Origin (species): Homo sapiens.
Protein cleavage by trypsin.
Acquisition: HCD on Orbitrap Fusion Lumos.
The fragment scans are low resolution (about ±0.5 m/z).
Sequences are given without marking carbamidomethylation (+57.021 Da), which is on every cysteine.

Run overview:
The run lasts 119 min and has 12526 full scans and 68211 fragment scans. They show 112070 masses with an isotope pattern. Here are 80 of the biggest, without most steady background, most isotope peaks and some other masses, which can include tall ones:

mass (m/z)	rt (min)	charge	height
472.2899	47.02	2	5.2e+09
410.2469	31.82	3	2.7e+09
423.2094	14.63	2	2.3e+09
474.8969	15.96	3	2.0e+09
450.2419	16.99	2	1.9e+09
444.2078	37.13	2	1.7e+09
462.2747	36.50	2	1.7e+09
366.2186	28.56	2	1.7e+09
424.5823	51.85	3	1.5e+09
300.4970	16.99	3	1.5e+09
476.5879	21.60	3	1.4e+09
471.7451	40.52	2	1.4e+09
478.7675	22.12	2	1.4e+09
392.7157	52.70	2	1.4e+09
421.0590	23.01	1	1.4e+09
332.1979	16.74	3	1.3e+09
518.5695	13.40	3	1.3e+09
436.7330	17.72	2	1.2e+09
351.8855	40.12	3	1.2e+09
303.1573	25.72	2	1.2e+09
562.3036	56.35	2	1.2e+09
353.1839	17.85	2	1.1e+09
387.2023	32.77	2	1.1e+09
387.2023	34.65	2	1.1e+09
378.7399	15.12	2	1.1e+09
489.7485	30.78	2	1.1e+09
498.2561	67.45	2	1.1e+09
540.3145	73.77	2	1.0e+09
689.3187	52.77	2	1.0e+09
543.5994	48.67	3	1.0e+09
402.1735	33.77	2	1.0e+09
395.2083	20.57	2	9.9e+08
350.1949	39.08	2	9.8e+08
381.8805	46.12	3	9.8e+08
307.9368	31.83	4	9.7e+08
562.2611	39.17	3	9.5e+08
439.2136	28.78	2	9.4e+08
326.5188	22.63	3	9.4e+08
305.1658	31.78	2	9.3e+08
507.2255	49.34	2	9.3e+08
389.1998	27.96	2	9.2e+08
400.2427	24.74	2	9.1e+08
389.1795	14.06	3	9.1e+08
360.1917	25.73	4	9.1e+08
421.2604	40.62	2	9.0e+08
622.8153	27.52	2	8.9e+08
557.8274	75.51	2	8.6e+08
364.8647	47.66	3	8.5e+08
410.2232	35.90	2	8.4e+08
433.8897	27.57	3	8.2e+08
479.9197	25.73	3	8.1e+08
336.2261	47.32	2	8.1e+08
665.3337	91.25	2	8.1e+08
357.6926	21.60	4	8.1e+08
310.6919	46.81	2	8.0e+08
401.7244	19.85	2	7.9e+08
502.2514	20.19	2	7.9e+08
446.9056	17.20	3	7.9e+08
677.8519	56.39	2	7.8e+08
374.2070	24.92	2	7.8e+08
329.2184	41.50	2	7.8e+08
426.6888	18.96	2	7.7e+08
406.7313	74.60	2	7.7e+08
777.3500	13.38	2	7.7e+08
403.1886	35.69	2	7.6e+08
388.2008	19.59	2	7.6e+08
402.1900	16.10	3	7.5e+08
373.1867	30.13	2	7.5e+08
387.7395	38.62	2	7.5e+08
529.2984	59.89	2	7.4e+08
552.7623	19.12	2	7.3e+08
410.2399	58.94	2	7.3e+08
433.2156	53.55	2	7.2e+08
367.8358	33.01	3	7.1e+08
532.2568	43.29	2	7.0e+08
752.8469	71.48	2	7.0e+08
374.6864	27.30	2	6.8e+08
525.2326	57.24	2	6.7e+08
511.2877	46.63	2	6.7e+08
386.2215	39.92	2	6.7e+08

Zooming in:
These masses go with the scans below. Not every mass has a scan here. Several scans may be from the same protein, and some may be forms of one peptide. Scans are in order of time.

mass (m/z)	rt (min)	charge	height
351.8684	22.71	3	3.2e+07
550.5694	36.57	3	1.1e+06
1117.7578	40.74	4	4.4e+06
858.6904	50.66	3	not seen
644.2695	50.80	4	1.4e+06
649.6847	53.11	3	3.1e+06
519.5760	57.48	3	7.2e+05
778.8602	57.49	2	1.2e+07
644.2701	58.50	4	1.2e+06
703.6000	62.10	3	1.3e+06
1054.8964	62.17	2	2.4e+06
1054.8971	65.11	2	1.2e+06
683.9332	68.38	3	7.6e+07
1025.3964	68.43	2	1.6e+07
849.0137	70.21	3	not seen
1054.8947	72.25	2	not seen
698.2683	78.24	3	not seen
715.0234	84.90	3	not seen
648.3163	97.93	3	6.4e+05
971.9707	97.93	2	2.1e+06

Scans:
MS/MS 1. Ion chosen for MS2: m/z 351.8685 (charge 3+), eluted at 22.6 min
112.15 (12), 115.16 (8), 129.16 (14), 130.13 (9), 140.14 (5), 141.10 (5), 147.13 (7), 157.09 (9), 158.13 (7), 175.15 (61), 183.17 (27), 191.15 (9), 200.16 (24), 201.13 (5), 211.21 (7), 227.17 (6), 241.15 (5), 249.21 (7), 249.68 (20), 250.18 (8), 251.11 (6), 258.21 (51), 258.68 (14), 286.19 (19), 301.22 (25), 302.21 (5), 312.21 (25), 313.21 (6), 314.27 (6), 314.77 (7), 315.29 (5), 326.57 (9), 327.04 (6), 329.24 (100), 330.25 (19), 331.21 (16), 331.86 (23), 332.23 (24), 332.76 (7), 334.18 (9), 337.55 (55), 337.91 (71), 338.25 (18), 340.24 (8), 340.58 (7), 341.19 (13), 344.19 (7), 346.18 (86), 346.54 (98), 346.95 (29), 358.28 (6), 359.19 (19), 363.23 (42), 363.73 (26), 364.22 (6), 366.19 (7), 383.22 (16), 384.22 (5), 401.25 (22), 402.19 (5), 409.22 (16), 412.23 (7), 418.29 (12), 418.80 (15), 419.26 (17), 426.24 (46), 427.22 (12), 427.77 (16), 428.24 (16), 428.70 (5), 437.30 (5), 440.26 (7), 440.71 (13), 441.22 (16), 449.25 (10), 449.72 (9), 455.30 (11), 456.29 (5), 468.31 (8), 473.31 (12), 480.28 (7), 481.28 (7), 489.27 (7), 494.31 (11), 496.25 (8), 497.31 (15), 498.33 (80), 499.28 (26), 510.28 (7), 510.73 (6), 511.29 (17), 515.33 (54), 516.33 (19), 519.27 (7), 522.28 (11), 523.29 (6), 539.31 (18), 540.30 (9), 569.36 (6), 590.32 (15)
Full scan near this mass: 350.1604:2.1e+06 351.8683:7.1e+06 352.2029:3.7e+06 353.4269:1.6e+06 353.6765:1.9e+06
Interpretation: [Carbamyl]-REPLPSRR
Probability correct: 90%
Peak identities:
b2: 329.24
precursor-H2O(3+): 346.18
y1: 175.15
y4: 515.33
y4(2+): 258.21
b3: 426.24
y6(2+): 363.23
a2: 301.22
b1: 200.16
y3-NH3: 401.25
y4 13C: 516.33
b4: 539.31
b3-NH3: 409.22
y7(2+): 427.77
y2: 331.21
b3 13C: 427.22
y3: 418.29
y5(2+): 314.77
b7(2+): 440.26
y3-NH3 13C: 402.19

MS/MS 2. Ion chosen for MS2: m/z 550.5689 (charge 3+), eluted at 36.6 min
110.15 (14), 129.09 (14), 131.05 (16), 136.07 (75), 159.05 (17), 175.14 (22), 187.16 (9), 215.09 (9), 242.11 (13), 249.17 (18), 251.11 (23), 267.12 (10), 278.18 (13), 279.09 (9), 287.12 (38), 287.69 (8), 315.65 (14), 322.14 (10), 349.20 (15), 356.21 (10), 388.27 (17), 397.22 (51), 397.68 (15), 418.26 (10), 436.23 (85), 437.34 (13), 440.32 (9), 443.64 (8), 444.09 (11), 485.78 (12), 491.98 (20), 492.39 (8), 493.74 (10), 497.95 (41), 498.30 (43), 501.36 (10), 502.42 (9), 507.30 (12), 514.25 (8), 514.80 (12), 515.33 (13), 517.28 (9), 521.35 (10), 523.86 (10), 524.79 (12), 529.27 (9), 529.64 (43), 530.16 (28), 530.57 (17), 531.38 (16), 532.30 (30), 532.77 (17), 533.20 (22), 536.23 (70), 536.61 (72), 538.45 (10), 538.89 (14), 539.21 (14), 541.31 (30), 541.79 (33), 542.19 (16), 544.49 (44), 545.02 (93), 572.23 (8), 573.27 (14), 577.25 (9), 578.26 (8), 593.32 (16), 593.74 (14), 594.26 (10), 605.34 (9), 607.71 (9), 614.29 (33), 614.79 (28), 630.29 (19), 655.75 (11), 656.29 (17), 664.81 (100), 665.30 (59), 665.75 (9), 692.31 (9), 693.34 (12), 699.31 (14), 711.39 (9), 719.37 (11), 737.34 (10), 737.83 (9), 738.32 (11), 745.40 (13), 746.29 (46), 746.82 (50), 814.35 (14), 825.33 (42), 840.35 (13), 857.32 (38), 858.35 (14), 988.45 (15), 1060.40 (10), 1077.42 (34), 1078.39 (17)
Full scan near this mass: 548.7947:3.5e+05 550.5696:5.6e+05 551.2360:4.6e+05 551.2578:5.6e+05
Interpretation: [Carbamyl]-DYTYRDYGHSSSR
Probability correct: 80%
Other contenders: something unlisted, probability 20%
Peak identities:
y11(2+): 664.81
y4: 436.23
imm(Y): 136.07
y7(2+): 397.22
y12(2+): 746.82
precursor-H2O(3+): 544.49
y12(3+): 498.30
y5(2+): 287.12
b6: 857.32
b8: 1077.42
y10(2+): 614.29
y1: 175.14
y6: 630.29
y9(2+): 532.77
b8 13C: 1078.39
b1: 159.05
a1: 131.05
y3: 349.20
y5: 573.27
b6 13C: 858.35
imm(H): 110.15
y6(2+): 315.65
b8(2+): 539.21
y4 13C: 437.34
b12(2+): 738.32
b2: 322.14
b9(2+): 607.71

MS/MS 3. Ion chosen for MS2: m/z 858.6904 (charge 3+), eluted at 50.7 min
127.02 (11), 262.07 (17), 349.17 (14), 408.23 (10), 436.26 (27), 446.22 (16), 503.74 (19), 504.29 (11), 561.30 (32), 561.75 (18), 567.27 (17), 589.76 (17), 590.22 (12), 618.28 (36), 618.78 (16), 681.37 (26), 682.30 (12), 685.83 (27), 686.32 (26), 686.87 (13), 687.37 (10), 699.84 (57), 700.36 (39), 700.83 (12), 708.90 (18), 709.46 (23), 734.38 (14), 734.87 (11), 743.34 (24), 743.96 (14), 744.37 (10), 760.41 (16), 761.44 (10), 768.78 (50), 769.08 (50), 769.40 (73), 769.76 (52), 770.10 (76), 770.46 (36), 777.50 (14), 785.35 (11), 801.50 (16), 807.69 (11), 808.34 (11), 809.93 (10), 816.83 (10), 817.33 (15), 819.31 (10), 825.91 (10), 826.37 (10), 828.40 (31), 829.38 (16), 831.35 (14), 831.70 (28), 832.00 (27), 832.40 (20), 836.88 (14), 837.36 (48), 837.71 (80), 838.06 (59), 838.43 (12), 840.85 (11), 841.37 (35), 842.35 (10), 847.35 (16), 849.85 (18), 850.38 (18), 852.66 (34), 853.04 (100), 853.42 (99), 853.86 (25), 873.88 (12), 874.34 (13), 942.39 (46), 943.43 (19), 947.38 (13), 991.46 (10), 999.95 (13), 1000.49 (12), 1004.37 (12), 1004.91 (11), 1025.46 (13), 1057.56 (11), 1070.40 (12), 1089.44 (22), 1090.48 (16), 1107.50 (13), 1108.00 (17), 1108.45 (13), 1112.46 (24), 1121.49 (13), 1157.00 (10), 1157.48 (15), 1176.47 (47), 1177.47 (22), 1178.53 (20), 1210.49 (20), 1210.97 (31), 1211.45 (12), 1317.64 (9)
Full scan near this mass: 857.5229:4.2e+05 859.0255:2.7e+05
Interpretation: GPPSR[Methyl]GGHMDDGGYSM[Oxidation]NFNMSSSR
Probability correct: 80%
Other contenders: something unlisted, probability 20%
Peak identities:
precursor-H2O(3+): 853.04
b14(2+): 699.84
y10: 1176.47
y8: 942.39
b13(2+): 618.28
b11(2+): 561.30
y7: 828.40
y22(2+): 1210.97
y4: 436.26
y6: 681.37
b15(2+) or b8-NH3: 743.34
y10 13C: 1177.47
y9: 1089.44
y8 13C: 943.43
b10(2+): 503.74
y2: 262.07
b12(2+): 589.76
y5: 567.27
y7 13C: 829.38
y9 13C: 1090.48
b9(2+): 446.22
b8: 760.41
y3: 349.17
b11: 1121.49
b18(2+): 947.38
b19(2+): 1004.37
y6 13C: 682.30
b17(2+): 873.88
b8 13C: 761.44
b16(2+): 816.83
b22(2+): 1157.00

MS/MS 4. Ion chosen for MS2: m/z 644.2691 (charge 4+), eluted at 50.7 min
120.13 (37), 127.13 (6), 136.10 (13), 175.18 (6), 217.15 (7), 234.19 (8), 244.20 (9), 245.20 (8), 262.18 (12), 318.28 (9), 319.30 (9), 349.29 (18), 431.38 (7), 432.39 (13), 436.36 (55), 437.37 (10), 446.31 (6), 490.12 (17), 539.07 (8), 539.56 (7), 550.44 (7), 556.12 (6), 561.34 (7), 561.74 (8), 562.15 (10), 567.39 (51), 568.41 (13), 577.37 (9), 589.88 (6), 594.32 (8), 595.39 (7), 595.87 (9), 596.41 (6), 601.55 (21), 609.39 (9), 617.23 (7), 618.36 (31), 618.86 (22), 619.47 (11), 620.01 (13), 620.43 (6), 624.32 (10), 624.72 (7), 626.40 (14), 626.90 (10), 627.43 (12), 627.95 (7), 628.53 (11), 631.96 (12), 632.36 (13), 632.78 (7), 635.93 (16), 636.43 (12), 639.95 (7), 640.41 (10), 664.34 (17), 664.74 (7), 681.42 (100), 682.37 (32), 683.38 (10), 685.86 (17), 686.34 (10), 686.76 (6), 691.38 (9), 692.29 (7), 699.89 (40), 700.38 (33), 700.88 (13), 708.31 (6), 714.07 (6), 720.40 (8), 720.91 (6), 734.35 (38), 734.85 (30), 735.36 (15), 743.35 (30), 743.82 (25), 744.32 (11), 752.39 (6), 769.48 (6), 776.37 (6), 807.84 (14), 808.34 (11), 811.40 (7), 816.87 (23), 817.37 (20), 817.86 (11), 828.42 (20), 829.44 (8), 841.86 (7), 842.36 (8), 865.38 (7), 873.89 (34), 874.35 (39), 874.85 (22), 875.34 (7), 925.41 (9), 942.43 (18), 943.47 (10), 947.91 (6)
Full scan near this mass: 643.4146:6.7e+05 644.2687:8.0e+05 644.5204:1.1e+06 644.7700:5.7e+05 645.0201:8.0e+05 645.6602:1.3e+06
Interpretation: GPPSR[Methyl]GGHMDDGGYSM[Oxidation]NFNMSSSR
Probability correct: 70%
Other contenders: something unlisted, probability 30%
Peak identities:
y6: 681.42
y4: 436.36
y5: 567.39
b14(2+): 699.89
imm(F): 120.13
b17(2+): 873.89
y6 13C: 682.37
b13(2+): 618.36
b15(2+): 743.35
b16(2+): 816.87
y7: 828.42
y3: 349.29
y8: 942.43
y5 13C: 568.41
imm(Y): 136.10
y2: 262.18
y8 13C: 943.47
y4 13C: 437.37
y2-H2O: 244.20
b13-H2O(2+): 609.39
y7 13C: 829.44
b3-H2O: 234.19
y15(2+): 842.36
b11(2+): 561.34
y7-NH3: 811.40
y1: 175.18
b9(2+): 446.31
b12(2+): 589.88

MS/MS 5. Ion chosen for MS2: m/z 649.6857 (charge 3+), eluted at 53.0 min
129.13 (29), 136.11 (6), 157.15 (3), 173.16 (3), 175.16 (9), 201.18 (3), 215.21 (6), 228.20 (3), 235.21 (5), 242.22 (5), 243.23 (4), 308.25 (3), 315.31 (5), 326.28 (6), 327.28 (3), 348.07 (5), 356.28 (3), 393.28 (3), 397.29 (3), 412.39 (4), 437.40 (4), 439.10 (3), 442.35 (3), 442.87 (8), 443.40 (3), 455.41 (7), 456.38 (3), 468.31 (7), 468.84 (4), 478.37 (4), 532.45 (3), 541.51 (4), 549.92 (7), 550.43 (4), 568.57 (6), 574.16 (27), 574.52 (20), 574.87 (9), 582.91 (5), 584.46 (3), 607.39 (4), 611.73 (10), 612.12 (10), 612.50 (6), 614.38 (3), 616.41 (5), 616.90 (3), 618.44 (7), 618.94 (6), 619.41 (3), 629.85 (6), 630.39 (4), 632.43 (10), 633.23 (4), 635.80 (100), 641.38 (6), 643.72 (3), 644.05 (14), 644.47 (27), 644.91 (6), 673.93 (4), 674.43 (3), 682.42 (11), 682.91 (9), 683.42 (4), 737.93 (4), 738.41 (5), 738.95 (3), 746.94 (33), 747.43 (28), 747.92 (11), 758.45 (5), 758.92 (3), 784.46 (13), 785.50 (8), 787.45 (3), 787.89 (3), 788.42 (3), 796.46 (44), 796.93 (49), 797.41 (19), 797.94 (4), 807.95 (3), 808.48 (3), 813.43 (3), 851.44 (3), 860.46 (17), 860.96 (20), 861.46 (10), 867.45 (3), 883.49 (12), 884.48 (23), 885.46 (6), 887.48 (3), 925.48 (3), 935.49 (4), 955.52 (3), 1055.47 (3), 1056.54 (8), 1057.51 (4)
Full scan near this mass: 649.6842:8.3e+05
Interpretation: [Carbamyl]-AIKVEQATKPSFESGRR
Probability correct: 80%
Other contenders: something unlisted, probability 20%
Peak identities:
y14(2+): 796.46
y13(2+): 746.94
b8: 884.48
y15(2+): 860.96
precursor-H2O(3+): 644.05
y12(2+): 682.42
y16(3+): 612.12
y1: 175.16
b8 13C: 885.46
y8: 935.49
b3: 356.28
b5: 584.46

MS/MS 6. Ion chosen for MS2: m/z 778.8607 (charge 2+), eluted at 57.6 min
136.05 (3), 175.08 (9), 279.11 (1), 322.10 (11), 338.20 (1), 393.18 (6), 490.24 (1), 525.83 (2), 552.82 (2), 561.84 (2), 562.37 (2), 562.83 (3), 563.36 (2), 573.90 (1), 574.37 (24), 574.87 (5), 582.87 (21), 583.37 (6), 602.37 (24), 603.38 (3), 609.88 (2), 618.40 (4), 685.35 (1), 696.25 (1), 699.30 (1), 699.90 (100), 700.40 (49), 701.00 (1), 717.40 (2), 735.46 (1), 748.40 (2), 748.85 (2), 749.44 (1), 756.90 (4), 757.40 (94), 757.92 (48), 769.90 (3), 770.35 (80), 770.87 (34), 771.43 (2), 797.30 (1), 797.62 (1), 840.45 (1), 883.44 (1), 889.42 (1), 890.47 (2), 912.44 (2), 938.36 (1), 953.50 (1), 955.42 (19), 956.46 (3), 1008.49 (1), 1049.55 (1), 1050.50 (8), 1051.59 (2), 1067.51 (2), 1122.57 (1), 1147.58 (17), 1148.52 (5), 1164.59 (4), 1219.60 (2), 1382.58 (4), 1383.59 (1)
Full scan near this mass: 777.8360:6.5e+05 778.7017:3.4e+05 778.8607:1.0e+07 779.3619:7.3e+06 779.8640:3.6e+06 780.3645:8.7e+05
Interpretation: [Carbamyl]-DYAPPPRDYTYR
Probability correct: 85%
Other contenders: something unlisted, probability 15%
Peak identities:
y11(2+): 699.90
y4: 602.37
y9(2+): 582.87
b8: 955.42
y9-NH3: 1147.58
b2: 322.10
y1: 175.08
y8-NH3: 1050.50
b3: 393.18
y9-NH3 13C: 1148.52
y10(2+): 618.40
b11: 1382.58
y9: 1164.59
imm(Y): 136.05
b8 13C: 956.46
y4 13C: 603.38
precursor-H2O(2+): 769.90
b10: 1219.60
y5: 717.40
y8-NH3 13C: 1051.59
y2: 338.20
b11 13C: 1383.59

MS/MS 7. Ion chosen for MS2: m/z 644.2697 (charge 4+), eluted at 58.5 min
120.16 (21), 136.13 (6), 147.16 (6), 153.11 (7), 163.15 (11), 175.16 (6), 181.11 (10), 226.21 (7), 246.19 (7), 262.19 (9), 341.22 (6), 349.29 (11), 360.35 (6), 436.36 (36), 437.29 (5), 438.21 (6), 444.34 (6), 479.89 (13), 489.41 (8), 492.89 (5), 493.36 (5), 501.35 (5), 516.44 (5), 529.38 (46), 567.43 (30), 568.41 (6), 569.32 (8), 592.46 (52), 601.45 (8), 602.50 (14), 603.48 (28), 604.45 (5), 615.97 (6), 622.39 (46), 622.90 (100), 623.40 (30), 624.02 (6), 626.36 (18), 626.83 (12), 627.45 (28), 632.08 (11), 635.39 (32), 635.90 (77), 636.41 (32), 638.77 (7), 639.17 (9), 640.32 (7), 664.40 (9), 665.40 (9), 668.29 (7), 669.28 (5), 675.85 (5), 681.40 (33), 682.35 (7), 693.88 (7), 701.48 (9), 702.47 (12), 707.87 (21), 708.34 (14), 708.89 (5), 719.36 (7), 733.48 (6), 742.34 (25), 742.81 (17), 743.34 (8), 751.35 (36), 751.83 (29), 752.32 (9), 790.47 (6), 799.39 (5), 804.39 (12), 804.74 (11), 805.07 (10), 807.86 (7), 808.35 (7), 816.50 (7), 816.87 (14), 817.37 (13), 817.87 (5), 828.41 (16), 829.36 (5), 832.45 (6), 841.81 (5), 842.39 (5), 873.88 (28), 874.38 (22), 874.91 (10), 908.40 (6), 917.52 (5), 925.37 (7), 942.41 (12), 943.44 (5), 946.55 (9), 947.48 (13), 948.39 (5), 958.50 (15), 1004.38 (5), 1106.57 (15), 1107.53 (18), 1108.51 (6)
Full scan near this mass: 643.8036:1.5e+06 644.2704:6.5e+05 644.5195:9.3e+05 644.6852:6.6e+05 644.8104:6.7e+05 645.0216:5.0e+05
Interpretation: GPPSR[Methyl]GGHM[Oxidation]DDGGYSMNFNMSSSR
Probability correct: 75%
Other contenders: something unlisted, probability 25%
Peak identities:
b15(2+): 751.35
y4: 436.36
y6: 681.40
y5: 567.43
b17(2+): 873.88
b14(2+): 707.87
imm(F): 120.16
b13(2+): 626.36
y7: 828.41
b16(2+): 816.87
b18(2+): 947.48
y8: 942.41
y3: 349.29
y2: 262.19
b11(2+): 569.32
y6 13C: 682.35
y13(2+): 719.36
y6(2+): 341.22
imm(Y): 136.13
y1: 175.16
y5 13C: 568.41
y4 13C: 437.29
y8 13C: 943.44
y7 13C: 829.36

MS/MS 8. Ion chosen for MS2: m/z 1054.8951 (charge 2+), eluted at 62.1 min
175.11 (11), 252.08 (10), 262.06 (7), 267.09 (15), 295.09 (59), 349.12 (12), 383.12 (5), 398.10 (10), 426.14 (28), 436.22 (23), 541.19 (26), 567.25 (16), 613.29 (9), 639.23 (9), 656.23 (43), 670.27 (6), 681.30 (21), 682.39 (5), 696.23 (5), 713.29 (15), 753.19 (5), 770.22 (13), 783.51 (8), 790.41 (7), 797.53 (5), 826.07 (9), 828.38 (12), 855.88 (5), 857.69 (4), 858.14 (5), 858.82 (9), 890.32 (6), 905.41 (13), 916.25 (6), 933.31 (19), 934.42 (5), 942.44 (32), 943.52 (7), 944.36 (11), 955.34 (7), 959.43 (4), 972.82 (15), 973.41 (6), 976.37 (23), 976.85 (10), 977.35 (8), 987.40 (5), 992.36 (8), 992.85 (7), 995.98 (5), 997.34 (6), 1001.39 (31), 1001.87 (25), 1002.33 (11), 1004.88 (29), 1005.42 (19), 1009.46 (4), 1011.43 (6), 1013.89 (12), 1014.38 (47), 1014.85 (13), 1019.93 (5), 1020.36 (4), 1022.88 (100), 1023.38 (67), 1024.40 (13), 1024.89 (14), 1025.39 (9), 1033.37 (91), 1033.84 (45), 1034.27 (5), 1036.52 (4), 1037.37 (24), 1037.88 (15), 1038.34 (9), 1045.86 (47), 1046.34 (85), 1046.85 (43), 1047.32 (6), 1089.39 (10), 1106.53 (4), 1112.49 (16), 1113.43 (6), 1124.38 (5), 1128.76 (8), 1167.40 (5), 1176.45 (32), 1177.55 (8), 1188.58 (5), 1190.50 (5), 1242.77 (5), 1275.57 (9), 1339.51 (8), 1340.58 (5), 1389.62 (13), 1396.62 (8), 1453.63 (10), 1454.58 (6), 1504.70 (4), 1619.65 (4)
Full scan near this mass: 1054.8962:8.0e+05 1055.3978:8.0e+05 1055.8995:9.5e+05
Interpretation: [Carbamyl]-GGHMDDGGYSM[Oxidation]NFNMSSSR
Probability correct: 90%
Peak identities:
precursor-H2O(2+): 1046.34
b3: 295.09
b6: 656.23
y10: 1176.45
y8: 942.44
y18(2+): 1004.88
b4: 426.14
b5: 541.19
y17(2+): 976.37
y4: 436.22
y6: 681.30
b9: 933.31
y5: 567.25
a3: 267.09
b7: 713.29
b8: 770.22
y3: 349.12
y7: 828.38
y1: 175.11
a4: 398.10
y9: 1089.39
y13: 1453.63
b6-NH3: 639.23
y10 13C: 1177.55
a10: 992.36
y12: 1396.62
y11: 1339.51
y2: 262.06
y8 13C: 943.52
y11(2+): 670.27
y13 13C: 1454.58
b11: 1167.40
b7-NH3: 696.23
y6 13C: 682.39
b8-NH3: 753.19
b9 13C: 934.42
y11 13C: 1340.58
b10: 1020.36

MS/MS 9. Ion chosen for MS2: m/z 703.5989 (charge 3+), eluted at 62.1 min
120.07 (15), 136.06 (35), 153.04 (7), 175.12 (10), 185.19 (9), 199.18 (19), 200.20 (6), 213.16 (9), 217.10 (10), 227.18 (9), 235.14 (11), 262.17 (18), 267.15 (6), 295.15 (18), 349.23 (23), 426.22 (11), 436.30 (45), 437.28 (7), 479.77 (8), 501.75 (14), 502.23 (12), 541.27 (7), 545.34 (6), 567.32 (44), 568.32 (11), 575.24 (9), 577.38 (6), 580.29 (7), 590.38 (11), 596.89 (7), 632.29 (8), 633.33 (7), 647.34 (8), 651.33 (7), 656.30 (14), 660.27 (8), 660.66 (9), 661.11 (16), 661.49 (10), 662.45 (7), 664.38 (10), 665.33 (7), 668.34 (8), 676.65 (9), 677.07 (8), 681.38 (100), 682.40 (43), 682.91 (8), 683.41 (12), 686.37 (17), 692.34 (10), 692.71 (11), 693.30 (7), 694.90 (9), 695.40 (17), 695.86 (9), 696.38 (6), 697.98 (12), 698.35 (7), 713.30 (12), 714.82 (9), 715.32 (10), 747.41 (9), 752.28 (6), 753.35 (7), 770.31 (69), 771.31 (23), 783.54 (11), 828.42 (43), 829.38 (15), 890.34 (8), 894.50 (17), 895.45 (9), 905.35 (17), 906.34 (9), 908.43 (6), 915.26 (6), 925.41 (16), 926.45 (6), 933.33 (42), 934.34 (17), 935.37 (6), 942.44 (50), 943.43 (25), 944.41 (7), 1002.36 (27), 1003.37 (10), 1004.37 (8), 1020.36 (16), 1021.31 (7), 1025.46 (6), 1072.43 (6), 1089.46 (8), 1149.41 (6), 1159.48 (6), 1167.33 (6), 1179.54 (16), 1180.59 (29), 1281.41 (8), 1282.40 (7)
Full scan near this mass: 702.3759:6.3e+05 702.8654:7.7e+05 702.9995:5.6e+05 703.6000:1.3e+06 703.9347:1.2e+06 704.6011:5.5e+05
Interpretation: [Carbamyl]-GGHMDDGGYSM[Oxidation]NFNMSSSR
Probability correct: 45%
Other contenders: something unlisted, probability 55%
Peak identities:
y6: 681.38
b8: 770.31
y8: 942.44
y4: 436.30
y5: 567.32
y7: 828.42
y6 13C: 682.40
b9: 933.33
imm(Y): 136.06
b10-H2O: 1002.36
y8 13C: 943.43
b8 13C: 771.31
y3: 349.23
b3: 295.15
y2: 262.17
b9 13C: 934.34
b10: 1020.36
y8-NH3: 925.41
y7 13C: 829.38
imm(F): 120.07
b6: 656.30
b10-H2O(2+): 501.75
precursor-H2O(3+): 697.98
b7: 713.30
y5 13C: 568.32
b4: 426.22
y1: 175.12
b10-H2O 13C: 1003.37
y11-H2O(2+): 661.49
b11-H2O(2+): 575.24
b13(2+): 714.82
y9: 1089.46
b12-H2O(2+): 632.29
b12: 1281.41
b5: 541.27
b12 13C: 1282.40
b10 13C: 1021.31
y4 13C: 437.28
y8-NH3 13C: 926.45
y9-NH3: 1072.43
y9(2+): 545.34
y10-NH3: 1159.48
a3: 267.15
b8-H2O: 752.28
b11-H2O: 1149.41
b11: 1167.33

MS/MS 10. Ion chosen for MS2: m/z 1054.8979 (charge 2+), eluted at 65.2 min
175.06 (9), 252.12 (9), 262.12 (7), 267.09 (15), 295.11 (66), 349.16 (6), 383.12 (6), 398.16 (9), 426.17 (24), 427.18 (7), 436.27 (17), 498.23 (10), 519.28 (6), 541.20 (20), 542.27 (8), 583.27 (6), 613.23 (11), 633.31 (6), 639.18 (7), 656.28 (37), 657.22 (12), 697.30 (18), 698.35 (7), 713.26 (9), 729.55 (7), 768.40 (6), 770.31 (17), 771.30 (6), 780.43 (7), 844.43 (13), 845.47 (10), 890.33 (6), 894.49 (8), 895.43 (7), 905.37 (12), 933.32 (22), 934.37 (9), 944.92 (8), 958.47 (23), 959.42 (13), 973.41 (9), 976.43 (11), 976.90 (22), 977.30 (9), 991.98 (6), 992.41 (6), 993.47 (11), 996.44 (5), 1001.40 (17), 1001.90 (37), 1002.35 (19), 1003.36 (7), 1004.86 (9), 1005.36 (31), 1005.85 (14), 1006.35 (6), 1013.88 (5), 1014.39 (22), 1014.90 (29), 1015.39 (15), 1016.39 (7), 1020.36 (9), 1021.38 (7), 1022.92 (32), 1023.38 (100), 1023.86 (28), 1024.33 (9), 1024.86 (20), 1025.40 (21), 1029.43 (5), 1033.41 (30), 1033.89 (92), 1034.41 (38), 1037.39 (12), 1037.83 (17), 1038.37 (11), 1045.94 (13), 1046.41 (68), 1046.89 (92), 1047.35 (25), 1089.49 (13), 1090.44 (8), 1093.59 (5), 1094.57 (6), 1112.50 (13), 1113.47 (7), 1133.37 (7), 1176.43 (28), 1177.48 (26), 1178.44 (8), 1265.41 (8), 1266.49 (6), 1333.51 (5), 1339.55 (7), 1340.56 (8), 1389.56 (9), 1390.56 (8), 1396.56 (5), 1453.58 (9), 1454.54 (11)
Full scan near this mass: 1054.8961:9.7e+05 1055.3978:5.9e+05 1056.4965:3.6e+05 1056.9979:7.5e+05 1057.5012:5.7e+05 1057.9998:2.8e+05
The same precursor as scan 8, but 3 min later. A modification may sit on another residue here, which would move the fragments between the two sites. Shared peaks include scan 8's y4, y9, y10, y11, y12, y13, y17(2+) and y18(2+).
Interpretation: [Carbamyl]-GGHMDDGGYSMNFNM[Oxidation]SSSR
Probability correct: 85%
Other contenders: something unlisted, probability 15%
Peak identities:
b3: 295.11
b6: 656.28
y18(2+): 1005.36
y10: 1176.43
y10 13C: 1177.48
b4: 426.17
y8: 958.47
b9: 933.32
b5: 541.20
b10-H2O: 1002.35
y6: 697.30
b8: 770.31
y4: 436.27
a3: 267.09
y9: 1089.49
precursor-H2O(2+): 1045.94
y8 13C: 959.42
y7: 844.43
a9: 905.37
b6 13C: 657.22
y17(2+): 976.43
b9 13C: 934.37
b7: 713.26
y13: 1453.58
a4: 398.16
y1: 175.06
b10: 1020.36
y9 13C: 1090.44
b12: 1265.41
b5 13C: 542.27
y11: 1339.55
y2: 262.12
b11-H2O: 1133.37
b6-NH3: 639.18
b10 13C: 1021.38
b4 13C: 427.18
y6 13C: 698.35
b8 13C: 771.30
b12 13C: 1266.49
y5: 583.27
y3: 349.16
a10: 992.41
y12: 1396.56

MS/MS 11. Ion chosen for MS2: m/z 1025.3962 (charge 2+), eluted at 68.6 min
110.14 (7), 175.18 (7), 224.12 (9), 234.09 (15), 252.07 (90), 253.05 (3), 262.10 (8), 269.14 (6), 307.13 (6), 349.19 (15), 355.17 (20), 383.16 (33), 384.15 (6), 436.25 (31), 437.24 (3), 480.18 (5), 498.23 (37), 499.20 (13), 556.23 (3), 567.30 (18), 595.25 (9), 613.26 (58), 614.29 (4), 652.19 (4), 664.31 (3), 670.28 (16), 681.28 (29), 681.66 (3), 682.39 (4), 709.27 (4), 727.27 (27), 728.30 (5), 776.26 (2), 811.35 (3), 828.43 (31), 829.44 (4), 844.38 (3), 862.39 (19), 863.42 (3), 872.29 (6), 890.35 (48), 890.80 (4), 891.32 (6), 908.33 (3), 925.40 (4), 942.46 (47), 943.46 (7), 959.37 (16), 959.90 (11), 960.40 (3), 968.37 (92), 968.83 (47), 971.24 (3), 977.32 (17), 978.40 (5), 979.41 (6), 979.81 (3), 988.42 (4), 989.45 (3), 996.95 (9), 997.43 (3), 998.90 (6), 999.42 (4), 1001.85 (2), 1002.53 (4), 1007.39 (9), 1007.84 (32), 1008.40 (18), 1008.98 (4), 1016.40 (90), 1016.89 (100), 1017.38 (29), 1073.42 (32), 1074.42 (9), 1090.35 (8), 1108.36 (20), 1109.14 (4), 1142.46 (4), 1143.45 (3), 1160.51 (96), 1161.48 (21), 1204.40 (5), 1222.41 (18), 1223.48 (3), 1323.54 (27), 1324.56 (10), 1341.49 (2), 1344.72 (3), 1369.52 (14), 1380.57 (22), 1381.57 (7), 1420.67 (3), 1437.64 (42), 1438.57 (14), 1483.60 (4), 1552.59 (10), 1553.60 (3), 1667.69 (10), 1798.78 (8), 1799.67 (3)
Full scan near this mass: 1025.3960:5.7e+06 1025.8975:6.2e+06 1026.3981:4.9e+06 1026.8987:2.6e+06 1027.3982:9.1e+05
Relative to scan 8, the neutral mass is about 59.00 Da lighter. The peaks in common include scan 8's y1, y2, y3, y4, y5, y6, y7 and y8. Shifted by that mass: scan 8's b11 to 1108.36.
Interpretation: GGHMDDGGYSMNFNMSSSR
Probability correct: 99%
Peak identities:
precursor-H2O(2+): 1016.89
y10: 1160.51
y17(2+): 968.37
b3: 252.07
b6: 613.26
b9: 890.35
y8: 942.46
y13: 1437.64
b5: 498.23
b4: 383.16
y9: 1073.42
y4: 436.25
y7: 828.43
y6: 681.28
y11: 1323.54
b8: 727.27
y12: 1380.57
y10 13C: 1161.48
a4: 355.17
b11: 1108.36
a9: 862.39
y5: 567.30
b12: 1222.41
b10: 977.32
b7: 670.28
b10-H2O: 959.37
y3: 349.19
b3-H2O: 234.09
b13: 1369.52
y13 13C: 1438.57
b5 13C: 499.20
y11 13C: 1324.56
y14: 1552.59
y15: 1667.69
y9 13C: 1074.42
b6-H2O: 595.25
y18(2+): 996.95
a3: 224.12
b11-H2O: 1090.35
y16: 1798.78
y2: 262.10
imm(H): 110.14
y1: 175.18
y8 13C: 943.46
y12 13C: 1381.57
b9-H2O: 872.29
b4 13C: 384.15
b10 13C: 978.40
b8 13C: 728.30
b5-H2O: 480.18
b12-H2O: 1204.40
b6 13C: 614.29
y10-H2O: 1142.46
b8-H2O: 709.27
y8-NH3: 925.40
b7-H2O: 652.19
b14: 1483.60
y7 13C: 829.44
y14 13C: 1553.60
y7-NH3: 811.35
y4 13C: 437.24
y6-NH3: 664.31
b12 13C: 1223.48
y16 13C: 1799.67
y13-NH3: 1420.67
a13: 1341.49

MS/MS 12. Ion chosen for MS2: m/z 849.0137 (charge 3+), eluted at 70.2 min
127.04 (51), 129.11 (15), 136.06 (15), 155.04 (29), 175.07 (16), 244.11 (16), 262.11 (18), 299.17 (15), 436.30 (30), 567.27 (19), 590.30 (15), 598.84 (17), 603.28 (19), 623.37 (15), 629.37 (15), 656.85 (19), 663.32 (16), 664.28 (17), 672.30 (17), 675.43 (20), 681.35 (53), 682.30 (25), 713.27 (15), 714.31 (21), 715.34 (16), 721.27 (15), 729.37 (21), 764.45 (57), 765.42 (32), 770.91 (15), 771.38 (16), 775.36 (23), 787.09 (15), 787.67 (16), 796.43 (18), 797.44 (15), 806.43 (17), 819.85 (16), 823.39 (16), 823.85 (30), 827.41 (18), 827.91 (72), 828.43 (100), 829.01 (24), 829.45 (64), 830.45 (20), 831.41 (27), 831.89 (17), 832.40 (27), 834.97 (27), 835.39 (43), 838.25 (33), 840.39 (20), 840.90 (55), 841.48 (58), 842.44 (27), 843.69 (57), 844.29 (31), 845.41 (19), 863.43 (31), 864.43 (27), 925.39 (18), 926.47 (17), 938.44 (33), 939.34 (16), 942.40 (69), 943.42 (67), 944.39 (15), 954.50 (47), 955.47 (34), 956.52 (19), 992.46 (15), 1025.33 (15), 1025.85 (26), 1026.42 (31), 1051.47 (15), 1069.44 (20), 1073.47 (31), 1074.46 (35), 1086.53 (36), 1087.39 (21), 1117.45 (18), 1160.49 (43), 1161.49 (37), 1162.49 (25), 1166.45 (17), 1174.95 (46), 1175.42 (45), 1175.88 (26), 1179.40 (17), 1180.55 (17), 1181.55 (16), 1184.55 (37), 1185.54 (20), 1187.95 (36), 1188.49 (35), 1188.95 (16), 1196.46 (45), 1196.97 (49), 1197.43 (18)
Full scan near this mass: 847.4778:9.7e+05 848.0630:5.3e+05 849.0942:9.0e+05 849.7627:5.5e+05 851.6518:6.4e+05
Compared with scan 11, this peptide measures about 495.24 Da heavier. Recurring here: scan 11's y2, y4, y5, y6, y7, y8, y9 and y10.
Interpretation: GPPSR[Deamidated]GGHMDDGGYSMNFNMSSSR
Probability correct: 50%
Other contenders: GPPSRGGHMDDGGYSMN[Deamidated]FNMSSSR, probability 30%; something unlisted, probability 20%
Peak identities, taking the likeliest candidate:
y7: 828.43
y8: 942.40
y6: 681.35
a2: 127.04
y22(2+): 1196.46
y10: 1160.49
y10 13C: 1161.49
y9: 1073.47
y4: 436.30
b2: 155.04
y6 13C: 682.30
b8-H2O: 729.37
y5: 567.27
y2: 262.11
y8-NH3: 925.39
y6-NH3: 664.28
y1 or y3(2+): 175.07
y6-H2O: 663.32
y2-H2O: 244.11
imm(Y): 136.06
y19(2+): 1025.33

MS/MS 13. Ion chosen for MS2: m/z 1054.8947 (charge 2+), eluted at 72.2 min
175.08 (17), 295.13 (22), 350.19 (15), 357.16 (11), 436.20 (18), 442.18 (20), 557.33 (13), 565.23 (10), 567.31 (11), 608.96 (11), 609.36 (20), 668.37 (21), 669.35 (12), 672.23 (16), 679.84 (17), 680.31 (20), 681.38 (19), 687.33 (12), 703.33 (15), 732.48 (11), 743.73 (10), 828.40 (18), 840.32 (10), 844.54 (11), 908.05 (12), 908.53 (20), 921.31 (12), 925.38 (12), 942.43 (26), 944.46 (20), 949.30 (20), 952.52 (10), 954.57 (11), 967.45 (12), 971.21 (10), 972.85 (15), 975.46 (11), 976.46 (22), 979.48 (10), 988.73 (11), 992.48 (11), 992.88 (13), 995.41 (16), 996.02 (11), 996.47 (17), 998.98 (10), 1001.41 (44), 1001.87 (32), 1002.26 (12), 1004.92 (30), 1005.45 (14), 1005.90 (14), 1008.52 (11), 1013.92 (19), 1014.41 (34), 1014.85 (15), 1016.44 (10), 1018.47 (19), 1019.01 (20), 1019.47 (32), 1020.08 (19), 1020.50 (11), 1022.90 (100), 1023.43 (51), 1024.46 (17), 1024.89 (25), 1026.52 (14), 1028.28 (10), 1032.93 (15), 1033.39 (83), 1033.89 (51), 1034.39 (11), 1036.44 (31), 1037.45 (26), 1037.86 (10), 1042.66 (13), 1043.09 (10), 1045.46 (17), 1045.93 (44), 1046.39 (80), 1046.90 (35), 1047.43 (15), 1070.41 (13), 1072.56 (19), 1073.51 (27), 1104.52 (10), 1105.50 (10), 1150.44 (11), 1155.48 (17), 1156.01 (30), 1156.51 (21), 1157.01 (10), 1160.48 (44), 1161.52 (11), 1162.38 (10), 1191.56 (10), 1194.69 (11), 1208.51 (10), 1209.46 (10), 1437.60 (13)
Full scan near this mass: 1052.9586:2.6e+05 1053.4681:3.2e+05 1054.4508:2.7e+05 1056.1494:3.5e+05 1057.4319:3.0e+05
Same precursor as scan 8, but 10 min later. A modification may sit on another residue here, which would move the fragments between the two sites. Shared peaks include that scan's b3, y1, y4, y5, y7, y8, y17(2+) and y18(2+).
Interpretation: [Carbamyl]-GGHM[Oxidation]DDGGYSMNFNMSSSR
Probability correct: 85%
Other contenders: something unlisted, probability 15%
Peak identities:
precursor-H2O(2+): 1046.39
y10: 1160.48
b10: 1036.44
y18(2+): 1004.92
y9: 1073.51
y8: 942.43
b10 13C: 1037.45
b3: 295.13
y17(2+): 976.46
b4: 442.18
b9: 949.30
y7: 828.40
y4: 436.20
y1: 175.08
b6: 672.23
y13: 1437.60
b5: 557.33
y16(2+): 908.05
y8-NH3: 925.38
y5: 567.31
y10 13C: 1161.52

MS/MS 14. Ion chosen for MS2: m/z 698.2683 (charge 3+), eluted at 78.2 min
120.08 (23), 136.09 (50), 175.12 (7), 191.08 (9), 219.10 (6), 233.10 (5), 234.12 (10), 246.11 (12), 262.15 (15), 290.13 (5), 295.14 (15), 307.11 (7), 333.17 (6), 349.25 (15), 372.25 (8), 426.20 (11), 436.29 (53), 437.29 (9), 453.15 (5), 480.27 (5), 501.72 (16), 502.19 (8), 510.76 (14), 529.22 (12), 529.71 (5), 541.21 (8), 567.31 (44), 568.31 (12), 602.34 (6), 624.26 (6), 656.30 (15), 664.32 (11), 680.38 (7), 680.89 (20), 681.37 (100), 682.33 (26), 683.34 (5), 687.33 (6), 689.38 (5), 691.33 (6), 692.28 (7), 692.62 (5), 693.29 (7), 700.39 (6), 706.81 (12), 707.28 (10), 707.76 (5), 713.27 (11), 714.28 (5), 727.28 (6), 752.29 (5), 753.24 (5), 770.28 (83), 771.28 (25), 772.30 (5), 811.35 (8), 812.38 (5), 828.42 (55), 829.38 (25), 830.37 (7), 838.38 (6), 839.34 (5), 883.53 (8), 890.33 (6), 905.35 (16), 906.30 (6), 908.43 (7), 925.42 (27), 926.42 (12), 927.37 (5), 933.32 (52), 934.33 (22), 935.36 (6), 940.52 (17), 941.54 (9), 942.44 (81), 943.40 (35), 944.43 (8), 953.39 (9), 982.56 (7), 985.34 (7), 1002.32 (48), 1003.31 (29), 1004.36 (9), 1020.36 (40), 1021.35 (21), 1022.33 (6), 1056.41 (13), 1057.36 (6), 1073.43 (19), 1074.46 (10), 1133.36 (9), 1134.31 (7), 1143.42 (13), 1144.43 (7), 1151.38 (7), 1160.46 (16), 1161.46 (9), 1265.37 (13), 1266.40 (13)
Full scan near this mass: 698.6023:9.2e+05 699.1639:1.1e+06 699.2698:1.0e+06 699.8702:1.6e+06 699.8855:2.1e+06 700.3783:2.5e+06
Interpretation: [Carbamyl]-GGHMDDGGYSMNFNMSSSR
Probability correct: 35%
Other contenders: something unlisted, probability 65%
Peak identities:
y6: 681.37
b8: 770.28
y8: 942.44
y7: 828.42
y4: 436.29
b9: 933.32
imm(Y): 136.09
b10-H2O: 1002.32
y5: 567.31
b10: 1020.36
y8 13C: 943.40
b10-H2O 13C: 1003.31
y8-NH3: 925.42
y6 13C: 682.33
b8 13C: 771.28
imm(F): 120.08
b9 13C: 934.33
b10 13C: 1021.35
y9: 1073.43
y10: 1160.46
b10-H2O(2+): 501.72
b6: 656.30
b3: 295.14
y2: 262.15
y3: 349.25
b10(2+): 510.76
b12: 1265.37
y9-NH3: 1056.41
b12 13C: 1266.40
y8-NH3 13C: 926.42
y5 13C: 568.31
b13(2+): 706.81
b4: 426.20
b7: 713.27
y6-NH3: 664.32
y9 13C: 1074.46
y4 13C: 437.29
b11-H2O: 1133.36
y10 13C: 1161.46
y7-NH3: 811.35
b5: 541.21
y1: 175.12
b11-H2O 13C: 1134.31
b11: 1151.38
y9-NH3 13C: 1057.36
b12-H2O(2+): 624.26
b8-H2O: 752.29
y7-NH3 13C: 812.38
b7 13C: 714.28

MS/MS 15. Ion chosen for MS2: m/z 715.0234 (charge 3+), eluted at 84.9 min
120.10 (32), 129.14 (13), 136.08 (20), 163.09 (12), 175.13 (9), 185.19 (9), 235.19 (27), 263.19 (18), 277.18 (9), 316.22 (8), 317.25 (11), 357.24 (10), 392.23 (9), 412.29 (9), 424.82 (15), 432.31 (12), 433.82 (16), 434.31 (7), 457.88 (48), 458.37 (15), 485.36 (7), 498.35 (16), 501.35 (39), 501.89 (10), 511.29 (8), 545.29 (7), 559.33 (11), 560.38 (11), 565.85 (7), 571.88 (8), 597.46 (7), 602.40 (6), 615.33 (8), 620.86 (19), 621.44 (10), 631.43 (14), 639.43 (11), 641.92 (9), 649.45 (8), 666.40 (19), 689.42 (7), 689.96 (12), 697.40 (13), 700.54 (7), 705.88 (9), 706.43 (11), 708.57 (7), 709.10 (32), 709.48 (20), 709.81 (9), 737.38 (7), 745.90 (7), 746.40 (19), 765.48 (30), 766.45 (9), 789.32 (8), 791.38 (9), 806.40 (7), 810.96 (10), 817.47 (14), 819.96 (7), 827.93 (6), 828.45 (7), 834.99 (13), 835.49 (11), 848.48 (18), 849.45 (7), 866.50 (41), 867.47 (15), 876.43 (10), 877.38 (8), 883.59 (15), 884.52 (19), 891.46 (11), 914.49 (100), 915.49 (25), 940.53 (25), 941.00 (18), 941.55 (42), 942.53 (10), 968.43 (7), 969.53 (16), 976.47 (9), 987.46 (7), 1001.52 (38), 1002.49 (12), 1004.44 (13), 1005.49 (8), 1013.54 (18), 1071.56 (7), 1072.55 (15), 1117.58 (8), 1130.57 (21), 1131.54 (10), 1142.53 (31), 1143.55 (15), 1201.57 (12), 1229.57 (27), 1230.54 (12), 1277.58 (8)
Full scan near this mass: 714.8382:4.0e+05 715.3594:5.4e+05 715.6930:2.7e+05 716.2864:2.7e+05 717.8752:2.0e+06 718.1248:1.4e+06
Interpretation: SRGFAFVTFESPADAKDAAR
Probability correct: 99%
Peak identities:
y9: 914.49
y9(2+): 457.88
b8: 866.50
y10(2+): 501.35
y10: 1001.52
precursor-H2O(3+): 709.10
imm(F): 120.10
b10: 1142.53
b7: 765.48
b11: 1229.57
b18-H2O(2+): 940.53
y9 13C: 915.49
y11: 1130.57
b6: 666.40
y7: 746.40
b9: 1013.54
y16(2+) or b8-H2O: 848.48
b8(2+): 433.82
b8 13C: 867.47
b10 13C: 1143.55
y8: 817.47
y6: 631.43
b11 13C: 1230.54
y13(2+): 689.96
y4: 432.31
y10 13C: 1002.49
y12(2+): 639.43
y3: 317.25
y5: 560.38
y11 13C: 1131.54
y1: 175.13
b7 13C: 766.45
y12: 1277.58
y6(2+): 316.22
b10(2+): 571.88
y11(2+): 565.85
a7: 737.38

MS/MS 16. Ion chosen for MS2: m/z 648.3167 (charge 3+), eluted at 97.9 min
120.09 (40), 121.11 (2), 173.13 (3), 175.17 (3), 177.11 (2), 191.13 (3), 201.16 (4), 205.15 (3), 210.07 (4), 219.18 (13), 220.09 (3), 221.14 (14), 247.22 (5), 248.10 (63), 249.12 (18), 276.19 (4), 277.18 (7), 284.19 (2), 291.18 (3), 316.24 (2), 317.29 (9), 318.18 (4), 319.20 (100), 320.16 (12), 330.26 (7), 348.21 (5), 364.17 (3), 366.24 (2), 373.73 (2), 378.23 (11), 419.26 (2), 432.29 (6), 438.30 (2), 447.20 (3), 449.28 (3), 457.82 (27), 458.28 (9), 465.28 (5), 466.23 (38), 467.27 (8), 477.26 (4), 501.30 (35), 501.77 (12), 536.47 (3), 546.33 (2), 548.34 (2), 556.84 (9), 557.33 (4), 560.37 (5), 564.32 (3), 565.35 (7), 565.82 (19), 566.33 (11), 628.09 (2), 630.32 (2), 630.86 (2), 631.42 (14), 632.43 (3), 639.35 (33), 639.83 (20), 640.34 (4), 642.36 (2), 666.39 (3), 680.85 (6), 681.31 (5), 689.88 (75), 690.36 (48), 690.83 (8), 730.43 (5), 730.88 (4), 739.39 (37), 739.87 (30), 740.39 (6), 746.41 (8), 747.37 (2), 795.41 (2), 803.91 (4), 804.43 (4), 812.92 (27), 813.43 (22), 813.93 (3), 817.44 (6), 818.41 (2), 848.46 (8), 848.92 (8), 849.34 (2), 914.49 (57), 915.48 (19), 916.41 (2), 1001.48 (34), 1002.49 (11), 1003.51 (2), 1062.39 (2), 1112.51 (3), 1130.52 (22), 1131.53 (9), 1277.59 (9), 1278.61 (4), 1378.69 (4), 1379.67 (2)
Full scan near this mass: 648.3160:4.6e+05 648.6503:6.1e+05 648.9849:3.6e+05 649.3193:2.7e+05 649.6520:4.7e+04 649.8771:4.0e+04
Compared with scan 15, this peptide measures about 200.12 Da lighter. Shared peaks include scan 15's y9(2+), y10, y10(2+), y11, y11(2+), y12, y12(2+) and y13(2+). Shifted by that mass: scan 15's b6 to 466.23 (b4 here), b7 to 565.35 (b5 here), b8 to 666.39 (b6 here), b9 to 813.43 (b7 here).
Interpretation: [Carbamyl]-GFAFVTFESPADAKDAAR
Probability correct: 90%
Peak identities:
b3: 319.20
y13(2+): 689.88
b2: 248.10
y9: 914.49
imm(F): 120.09
b4: 466.23
y14(2+): 739.39
y10(2+): 501.30
y10: 1001.48
y12(2+): 639.35
y15(2+): 812.92
y9(2+): 457.82
y11: 1130.52
b7: 813.43
y9 13C: 915.48
y11(2+): 565.82
y6: 631.42
y10 13C: 1002.49
y11 13C: 1131.53
y11-H2O(2+): 556.84
y12: 1277.59
y3: 317.29
y16(2+): 848.46
b4 13C: 467.27
y7: 746.41
b5: 565.35
y8: 817.44
y13-H2O(2+): 680.85
y4: 432.29
y14-H2O(2+): 730.43
y5: 560.37
y12 13C: 1278.61
y13: 1378.69
y11-H2O: 1112.51
b6: 666.39
y1: 175.17
a3: 291.18
y6 13C: 632.43
y13 13C: 1379.67
y8 13C: 818.41
y6(2+): 316.24
y7 13C: 747.37

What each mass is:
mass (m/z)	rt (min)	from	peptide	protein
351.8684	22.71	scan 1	[Carbamyl]-REPLPSRR	RBMX (or a close relative)
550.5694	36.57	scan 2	[Carbamyl]-DYTYRDYGHSSSR (uncertain)	RBMX (or a close relative), if the peptide is right
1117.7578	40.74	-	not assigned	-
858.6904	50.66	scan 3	GPPSR[Methyl]GGHMDDGGYSM[Oxidation]NFNMSSSR (uncertain)	RBMX (or a close relative), if the peptide is right
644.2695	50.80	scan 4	GPPSR[Methyl]GGHMDDGGYSM[Oxidation]NFNMSSSR (uncertain)	RBMX (or a close relative), if the peptide is right
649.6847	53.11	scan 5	[Carbamyl]-AIKVEQATKPSFESGRR (uncertain)	RBMX, if the peptide is right
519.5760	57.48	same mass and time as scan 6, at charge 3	[Carbamyl]-DYAPPPRDYTYR	RBMX (or a close relative)
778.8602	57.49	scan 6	[Carbamyl]-DYAPPPRDYTYR	RBMX (or a close relative)
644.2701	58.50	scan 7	GPPSR[Methyl]GGHM[Oxidation]DDGGYSMNFNMSSSR (uncertain)	RBMX (or a close relative), if the peptide is right
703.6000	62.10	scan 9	[Carbamyl]-GGHMDDGGYSM[Oxidation]NFNMSSSR (only a guess)	RBMX (or a close relative), if the peptide is right
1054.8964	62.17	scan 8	[Carbamyl]-GGHMDDGGYSM[Oxidation]NFNMSSSR	RBMX (or a close relative)
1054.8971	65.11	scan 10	[Carbamyl]-GGHMDDGGYSMNFNM[Oxidation]SSSR	RBMX (or a close relative)
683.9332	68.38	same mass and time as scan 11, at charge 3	GGHMDDGGYSMNFNMSSSR	RBMX (or a close relative)
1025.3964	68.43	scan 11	GGHMDDGGYSMNFNMSSSR	RBMX (or a close relative)
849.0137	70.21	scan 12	GPPSR[Deamidated]GGHMDDGGYSMNFNMSSSR (uncertain)	RBMX (or a close relative), if the peptide is right
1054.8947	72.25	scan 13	[Carbamyl]-GGHM[Oxidation]DDGGYSMNFNMSSSR	RBMX (or a close relative)
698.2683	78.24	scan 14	[Carbamyl]-GGHMDDGGYSMNFNMSSSR (only a guess)	RBMX (or a close relative), if the peptide is right
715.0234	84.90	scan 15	SRGFAFVTFESPADAKDAAR	RBMX (or a close relative)
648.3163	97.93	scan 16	[Carbamyl]-GFAFVTFESPADAKDAAR	RBMX (or a close relative)
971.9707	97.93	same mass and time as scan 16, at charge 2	[Carbamyl]-GFAFVTFESPADAKDAAR	RBMX (or a close relative)

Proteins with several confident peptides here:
- Scans 1, 6, 8, 10, 11, 13, 15 and 16: 5 peptides of RNA-binding motif protein, X chromosome (RBMX, P38159). These scans cover residues 48-67, 126-144, 196-203 and 233-244 of its 391 residues. Each could also come from a close relative. Scans 2, 3, 4, 5, 7, 9, 12 and 14 may belong here too.